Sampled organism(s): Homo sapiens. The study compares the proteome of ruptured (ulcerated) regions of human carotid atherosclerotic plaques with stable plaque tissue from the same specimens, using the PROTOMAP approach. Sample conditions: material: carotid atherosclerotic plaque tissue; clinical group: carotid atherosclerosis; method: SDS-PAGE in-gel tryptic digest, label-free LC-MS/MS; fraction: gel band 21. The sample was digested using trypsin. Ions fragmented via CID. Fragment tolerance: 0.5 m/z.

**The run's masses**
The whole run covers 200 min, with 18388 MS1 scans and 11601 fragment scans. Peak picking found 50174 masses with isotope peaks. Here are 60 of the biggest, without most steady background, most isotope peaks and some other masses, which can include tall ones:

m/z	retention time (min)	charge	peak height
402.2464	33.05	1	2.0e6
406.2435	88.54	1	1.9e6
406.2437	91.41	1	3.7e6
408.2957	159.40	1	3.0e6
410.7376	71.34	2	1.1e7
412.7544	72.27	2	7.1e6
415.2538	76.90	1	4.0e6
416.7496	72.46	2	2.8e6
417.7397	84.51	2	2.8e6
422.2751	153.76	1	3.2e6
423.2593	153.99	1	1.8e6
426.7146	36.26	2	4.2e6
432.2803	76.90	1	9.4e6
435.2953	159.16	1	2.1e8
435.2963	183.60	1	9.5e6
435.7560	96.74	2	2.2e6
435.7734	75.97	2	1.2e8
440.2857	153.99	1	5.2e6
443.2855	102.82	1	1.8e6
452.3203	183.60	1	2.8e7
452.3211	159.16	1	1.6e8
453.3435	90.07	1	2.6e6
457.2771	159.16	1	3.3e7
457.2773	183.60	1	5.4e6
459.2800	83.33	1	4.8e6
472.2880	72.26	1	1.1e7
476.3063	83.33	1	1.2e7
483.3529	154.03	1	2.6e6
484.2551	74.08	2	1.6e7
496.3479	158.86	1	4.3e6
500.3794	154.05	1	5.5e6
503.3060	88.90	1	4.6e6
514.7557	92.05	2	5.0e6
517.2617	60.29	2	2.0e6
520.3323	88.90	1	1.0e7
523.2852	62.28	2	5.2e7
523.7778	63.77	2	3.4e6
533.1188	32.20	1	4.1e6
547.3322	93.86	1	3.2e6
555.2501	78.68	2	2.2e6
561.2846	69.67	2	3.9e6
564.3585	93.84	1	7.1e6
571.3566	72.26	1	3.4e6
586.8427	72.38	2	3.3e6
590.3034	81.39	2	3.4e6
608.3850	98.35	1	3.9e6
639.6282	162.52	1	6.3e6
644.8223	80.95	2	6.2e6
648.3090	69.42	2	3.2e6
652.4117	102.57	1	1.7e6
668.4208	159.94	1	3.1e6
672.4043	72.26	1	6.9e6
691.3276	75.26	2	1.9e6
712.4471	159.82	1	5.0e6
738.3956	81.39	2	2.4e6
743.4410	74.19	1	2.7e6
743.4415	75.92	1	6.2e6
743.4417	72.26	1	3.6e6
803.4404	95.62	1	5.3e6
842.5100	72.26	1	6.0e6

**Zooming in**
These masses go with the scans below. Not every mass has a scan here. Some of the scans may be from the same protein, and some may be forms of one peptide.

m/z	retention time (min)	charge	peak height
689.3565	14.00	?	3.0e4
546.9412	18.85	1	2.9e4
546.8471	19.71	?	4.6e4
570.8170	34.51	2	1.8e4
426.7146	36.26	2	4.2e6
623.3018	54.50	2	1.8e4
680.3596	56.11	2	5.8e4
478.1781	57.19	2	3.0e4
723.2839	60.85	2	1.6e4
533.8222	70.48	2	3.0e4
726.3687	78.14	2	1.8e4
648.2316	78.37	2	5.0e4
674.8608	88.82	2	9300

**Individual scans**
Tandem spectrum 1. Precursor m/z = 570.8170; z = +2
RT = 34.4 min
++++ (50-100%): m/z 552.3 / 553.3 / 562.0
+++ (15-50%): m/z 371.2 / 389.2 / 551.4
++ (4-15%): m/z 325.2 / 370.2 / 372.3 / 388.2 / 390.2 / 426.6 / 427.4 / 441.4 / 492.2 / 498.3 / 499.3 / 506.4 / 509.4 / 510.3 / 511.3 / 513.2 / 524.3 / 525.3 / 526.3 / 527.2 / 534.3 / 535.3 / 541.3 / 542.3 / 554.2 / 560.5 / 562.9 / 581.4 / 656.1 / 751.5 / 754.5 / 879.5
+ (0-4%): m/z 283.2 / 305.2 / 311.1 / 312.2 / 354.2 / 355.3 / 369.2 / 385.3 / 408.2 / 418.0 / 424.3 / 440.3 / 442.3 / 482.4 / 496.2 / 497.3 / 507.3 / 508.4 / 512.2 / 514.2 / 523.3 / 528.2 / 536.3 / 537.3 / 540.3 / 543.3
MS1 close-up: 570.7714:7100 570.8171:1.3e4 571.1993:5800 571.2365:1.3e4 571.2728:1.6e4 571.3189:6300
Ions assigned: 389.2: b3 | 751.5: b6 | 879.5: b7 | 509.4: y4-H2O | 371.2: b3-H2O | 499.3: b4-H2O | 562.0: p-H2O^2
Ranked matches:
* YPQKPHKSR | high

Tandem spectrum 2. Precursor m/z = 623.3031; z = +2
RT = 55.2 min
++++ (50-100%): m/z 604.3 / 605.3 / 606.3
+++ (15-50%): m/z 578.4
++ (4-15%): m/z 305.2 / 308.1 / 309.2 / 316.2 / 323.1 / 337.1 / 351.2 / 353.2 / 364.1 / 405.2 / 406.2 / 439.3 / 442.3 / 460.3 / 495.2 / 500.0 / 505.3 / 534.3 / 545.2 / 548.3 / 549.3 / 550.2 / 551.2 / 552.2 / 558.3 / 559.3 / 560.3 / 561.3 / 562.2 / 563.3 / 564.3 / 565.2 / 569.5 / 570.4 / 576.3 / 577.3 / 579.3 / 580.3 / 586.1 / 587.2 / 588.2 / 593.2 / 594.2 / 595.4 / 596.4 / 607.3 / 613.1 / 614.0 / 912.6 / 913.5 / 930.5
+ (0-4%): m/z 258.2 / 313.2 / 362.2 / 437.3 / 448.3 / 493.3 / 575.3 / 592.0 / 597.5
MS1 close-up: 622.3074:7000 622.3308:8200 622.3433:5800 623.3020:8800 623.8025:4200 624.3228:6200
Ions assigned: 316.2: y3 | 545.2: y5 | 258.2: b2 | 586.1: b5 | 930.5: b8 | 353.2: b3-H2O
Ranked matches:
* EQLTNDKTPEA | high

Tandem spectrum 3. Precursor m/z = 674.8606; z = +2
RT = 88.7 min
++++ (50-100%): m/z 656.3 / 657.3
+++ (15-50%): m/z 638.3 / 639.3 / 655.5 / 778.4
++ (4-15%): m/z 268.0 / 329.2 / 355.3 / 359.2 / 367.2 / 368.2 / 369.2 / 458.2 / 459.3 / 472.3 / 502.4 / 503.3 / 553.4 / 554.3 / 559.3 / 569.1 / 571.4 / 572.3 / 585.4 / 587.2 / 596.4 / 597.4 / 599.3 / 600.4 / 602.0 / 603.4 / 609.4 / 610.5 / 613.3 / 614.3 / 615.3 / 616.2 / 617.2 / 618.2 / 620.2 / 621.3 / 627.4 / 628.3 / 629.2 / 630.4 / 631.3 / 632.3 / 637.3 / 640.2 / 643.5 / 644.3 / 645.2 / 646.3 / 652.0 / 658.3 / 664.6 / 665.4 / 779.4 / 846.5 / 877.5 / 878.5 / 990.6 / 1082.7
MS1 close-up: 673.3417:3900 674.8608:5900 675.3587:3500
Ions assigned: 503.3: y5 | 778.4: y7 | 877.5: y8 | 472.3: b5 | 571.4: b6 | 846.5: b8 | 553.4: b6-H2O | 572.3: b6 iso1 | 779.4: y7 iso1 | 878.5: y8 iso1
Ranked matches:
* TGAELVTC(+71.04)GSVLK | low

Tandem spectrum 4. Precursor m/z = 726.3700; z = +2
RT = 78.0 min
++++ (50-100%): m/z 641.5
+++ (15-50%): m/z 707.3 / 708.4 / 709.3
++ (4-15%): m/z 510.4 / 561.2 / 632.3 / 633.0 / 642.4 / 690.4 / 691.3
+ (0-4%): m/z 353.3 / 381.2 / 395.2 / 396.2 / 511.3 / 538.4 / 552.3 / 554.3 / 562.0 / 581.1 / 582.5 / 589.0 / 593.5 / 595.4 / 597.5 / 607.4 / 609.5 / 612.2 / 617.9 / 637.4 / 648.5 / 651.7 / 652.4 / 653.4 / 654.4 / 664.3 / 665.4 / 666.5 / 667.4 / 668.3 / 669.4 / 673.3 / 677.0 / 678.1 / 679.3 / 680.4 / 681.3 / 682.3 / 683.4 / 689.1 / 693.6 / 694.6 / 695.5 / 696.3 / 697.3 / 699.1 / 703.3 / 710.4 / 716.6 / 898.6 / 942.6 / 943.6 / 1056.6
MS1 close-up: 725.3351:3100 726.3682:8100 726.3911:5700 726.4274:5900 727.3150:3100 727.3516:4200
Ions assigned: 510.4: y4 | 609.5: y5 | 680.4: y6 | 641.5: y12^2 | 677.0: y13^2 | 396.2: b4 | 942.6: b10 | 511.3: y4 iso1 | 943.6: b10 iso1
Ranked matches:
* VAPQGTAM(+15.99)AVSTFR | very high

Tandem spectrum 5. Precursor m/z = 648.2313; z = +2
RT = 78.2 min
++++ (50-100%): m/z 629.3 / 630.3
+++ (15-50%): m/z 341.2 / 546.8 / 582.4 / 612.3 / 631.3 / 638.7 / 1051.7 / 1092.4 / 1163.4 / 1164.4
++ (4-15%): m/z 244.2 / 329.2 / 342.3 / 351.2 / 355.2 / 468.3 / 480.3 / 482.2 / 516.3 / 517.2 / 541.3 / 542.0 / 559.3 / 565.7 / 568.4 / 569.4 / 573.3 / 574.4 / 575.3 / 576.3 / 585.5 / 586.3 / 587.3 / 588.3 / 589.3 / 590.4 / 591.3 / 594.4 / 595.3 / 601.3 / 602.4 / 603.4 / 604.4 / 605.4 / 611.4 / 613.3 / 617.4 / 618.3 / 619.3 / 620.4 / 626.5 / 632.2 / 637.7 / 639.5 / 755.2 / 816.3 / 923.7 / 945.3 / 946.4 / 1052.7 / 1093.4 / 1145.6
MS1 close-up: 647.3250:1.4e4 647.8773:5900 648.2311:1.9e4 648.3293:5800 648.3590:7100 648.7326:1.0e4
Ions assigned: 351.2: y3 | 480.3: y4 | 755.2: y6 | 541.3: b4 | 816.3: b6 | 945.3: b7 | 1092.4: b8 | 1163.4: b9 | 946.4: b7 iso1 | 1093.4: b8 iso1 | 1164.4: b9 iso1
Ranked matches:
* M(+15.99)TEYDC(+57.02)EFAN | moderate

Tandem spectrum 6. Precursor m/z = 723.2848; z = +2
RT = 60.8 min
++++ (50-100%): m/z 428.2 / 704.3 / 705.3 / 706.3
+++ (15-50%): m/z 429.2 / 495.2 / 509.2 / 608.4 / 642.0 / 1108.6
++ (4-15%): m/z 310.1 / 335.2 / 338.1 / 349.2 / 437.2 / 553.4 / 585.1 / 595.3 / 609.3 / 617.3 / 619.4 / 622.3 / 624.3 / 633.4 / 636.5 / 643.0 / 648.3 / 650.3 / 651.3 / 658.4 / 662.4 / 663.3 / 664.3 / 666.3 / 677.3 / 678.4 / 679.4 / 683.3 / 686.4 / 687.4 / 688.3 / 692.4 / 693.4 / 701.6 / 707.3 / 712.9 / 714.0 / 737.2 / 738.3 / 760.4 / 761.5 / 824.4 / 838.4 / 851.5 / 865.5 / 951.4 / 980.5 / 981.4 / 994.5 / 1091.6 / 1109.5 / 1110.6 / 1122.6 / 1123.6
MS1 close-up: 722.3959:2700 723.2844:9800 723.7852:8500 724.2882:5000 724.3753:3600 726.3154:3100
Ions assigned: 335.2: y2 | 980.5: y8 | 642.0: y11^2 | 553.4: b5 | 624.3: b6 | 981.4: y8 iso1
Ranked matches:
* YTNSSADNEEC(+57.02)R | high

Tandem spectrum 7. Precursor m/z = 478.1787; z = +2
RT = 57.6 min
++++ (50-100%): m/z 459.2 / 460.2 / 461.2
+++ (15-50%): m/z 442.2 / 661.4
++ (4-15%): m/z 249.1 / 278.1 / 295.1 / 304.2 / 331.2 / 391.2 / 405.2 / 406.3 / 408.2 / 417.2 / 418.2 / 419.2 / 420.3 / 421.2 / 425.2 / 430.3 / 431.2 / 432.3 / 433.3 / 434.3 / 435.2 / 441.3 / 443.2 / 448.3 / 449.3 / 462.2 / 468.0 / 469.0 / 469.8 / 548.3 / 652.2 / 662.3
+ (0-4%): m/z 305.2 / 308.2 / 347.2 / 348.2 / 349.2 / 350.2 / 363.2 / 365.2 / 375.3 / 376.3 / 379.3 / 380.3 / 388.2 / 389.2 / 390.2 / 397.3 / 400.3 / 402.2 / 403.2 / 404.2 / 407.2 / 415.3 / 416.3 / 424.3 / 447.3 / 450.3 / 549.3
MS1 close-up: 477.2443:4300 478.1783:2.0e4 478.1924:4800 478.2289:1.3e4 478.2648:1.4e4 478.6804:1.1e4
Ions assigned: 304.2: y2 | 419.2: y3 | 390.2: b3 | 652.2: b5 | 548.3: y4-H2O | 469.0: p-H2O^2 | 549.3: y4-H2O iso1
Ranked matches:
* (+42.01)-M(+15.99)AEM(+15.99)DER | high

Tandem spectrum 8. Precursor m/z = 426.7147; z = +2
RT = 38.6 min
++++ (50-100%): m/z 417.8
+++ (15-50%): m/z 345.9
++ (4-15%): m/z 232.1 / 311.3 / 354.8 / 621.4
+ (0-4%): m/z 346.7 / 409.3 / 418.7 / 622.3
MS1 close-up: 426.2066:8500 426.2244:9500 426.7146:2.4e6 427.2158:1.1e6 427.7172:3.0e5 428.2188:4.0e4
Ions assigned: 232.1: y2 | 621.4: b6 | 417.8: p-H2O^2 | 622.3: b6 iso1
Ranked matches:
* SSVM(+15.99)SLGR | low

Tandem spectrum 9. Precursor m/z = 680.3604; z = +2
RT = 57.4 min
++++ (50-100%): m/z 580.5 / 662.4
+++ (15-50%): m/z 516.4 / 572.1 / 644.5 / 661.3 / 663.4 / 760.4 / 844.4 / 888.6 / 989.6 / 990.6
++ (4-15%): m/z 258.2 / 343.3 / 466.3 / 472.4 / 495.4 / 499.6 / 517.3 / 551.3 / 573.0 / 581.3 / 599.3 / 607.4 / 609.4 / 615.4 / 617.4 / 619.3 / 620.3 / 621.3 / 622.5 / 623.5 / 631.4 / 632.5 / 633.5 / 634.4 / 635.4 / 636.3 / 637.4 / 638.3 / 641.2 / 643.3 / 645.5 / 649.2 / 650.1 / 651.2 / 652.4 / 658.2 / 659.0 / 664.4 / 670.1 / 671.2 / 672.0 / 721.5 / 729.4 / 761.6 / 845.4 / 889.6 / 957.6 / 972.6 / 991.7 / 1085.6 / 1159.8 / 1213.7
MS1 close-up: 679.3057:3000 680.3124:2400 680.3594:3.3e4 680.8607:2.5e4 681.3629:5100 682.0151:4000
Ions assigned: none made
Ranked matches: unassigned

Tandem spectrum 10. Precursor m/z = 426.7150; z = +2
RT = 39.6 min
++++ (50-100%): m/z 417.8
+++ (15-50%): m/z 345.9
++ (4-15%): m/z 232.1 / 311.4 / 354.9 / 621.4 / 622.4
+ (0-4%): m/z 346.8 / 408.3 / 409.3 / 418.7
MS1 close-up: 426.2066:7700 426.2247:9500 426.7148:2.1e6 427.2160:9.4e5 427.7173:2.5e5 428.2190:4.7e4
Ions assigned: 232.1: y2 | 621.4: b6 | 417.8: p-H2O^2 | 622.4: b6 iso1
Ranked matches:
* SSVM(+15.99)SLGR | low

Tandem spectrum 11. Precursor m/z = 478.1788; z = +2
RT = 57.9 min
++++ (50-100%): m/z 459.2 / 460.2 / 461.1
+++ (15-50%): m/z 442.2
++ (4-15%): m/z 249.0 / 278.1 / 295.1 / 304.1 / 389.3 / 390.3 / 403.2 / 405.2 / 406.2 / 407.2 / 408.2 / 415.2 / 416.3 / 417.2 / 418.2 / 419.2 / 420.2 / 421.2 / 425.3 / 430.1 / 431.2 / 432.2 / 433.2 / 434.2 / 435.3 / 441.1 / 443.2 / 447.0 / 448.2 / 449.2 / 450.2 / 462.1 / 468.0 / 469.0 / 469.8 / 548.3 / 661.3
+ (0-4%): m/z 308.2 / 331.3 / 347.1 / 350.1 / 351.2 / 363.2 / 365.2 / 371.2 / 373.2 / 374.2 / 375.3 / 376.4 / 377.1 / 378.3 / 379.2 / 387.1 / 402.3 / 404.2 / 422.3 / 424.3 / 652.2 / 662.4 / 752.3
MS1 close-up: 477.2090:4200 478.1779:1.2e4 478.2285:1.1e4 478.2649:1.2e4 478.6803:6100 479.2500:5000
Same precursor as scan 7 and at about the same time. Shared peaks include scan 7's b3, b5, y2 and y3.
Ions assigned: 304.1: y2 | 419.2: y3 | 390.3: b3 | 652.2: b5
Ranked matches:
* (+42.01)-M(+15.99)AEM(+15.99)DER | high

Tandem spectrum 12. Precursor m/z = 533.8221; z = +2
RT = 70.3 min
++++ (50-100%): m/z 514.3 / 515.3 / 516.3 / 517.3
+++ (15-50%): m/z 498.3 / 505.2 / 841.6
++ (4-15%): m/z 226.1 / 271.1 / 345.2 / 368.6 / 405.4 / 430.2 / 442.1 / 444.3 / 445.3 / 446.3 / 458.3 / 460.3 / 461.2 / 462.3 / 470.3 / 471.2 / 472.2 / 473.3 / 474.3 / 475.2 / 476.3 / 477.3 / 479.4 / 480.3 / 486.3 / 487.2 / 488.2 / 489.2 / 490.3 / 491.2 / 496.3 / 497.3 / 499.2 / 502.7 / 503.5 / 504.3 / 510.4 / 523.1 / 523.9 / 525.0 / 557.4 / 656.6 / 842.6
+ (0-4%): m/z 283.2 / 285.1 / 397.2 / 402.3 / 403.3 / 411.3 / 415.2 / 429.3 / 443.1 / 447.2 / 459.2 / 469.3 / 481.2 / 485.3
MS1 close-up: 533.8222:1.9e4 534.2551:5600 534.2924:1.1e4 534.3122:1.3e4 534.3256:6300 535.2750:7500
Ions assigned: 345.2: y3 | 444.3: y4 | 557.4: y5 | 656.6: y6 | 841.6: y8 | 226.1: b2 | 283.2: b3 | 411.3: b4 | 510.4: b5 | 525.0: p-H2O^2 | 842.6: y8 iso1
Ranked matches:
* PQGQVIVAVR | high

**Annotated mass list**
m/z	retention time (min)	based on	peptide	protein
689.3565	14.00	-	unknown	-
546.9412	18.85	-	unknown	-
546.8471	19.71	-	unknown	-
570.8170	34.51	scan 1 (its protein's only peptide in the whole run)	YPQKPHKSR	CCNL2 (rests on one peptide)
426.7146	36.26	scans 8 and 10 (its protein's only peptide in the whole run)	SSVM(+15.99)SLGR (uncertain)	CACNA1I, if the peptide is right (rests on one peptide)
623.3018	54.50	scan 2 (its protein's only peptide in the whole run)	EQLTNDKTPEA	ITGA8 (rests on one peptide)
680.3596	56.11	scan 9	unknown	-
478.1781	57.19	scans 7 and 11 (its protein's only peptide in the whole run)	(+42.01)-M(+15.99)AEM(+15.99)DER	LRSAM1 (rests on one peptide)
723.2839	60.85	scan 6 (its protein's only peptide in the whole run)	YTNSSADNEEC(+57.02)R	TENM3 (rests on one peptide)
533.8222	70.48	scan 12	PQGQVIVAVR	DPT
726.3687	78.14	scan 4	VAPQGTAM(+15.99)AVSTFR	C8G
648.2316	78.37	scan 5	M(+15.99)TEYDC(+57.02)EFAN (uncertain)	DPT, if the peptide is right
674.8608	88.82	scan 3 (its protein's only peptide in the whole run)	TGAELVTC(+71.04)GSVLK (only a guess)	SDF2L1, if the peptide is right (rests on one peptide)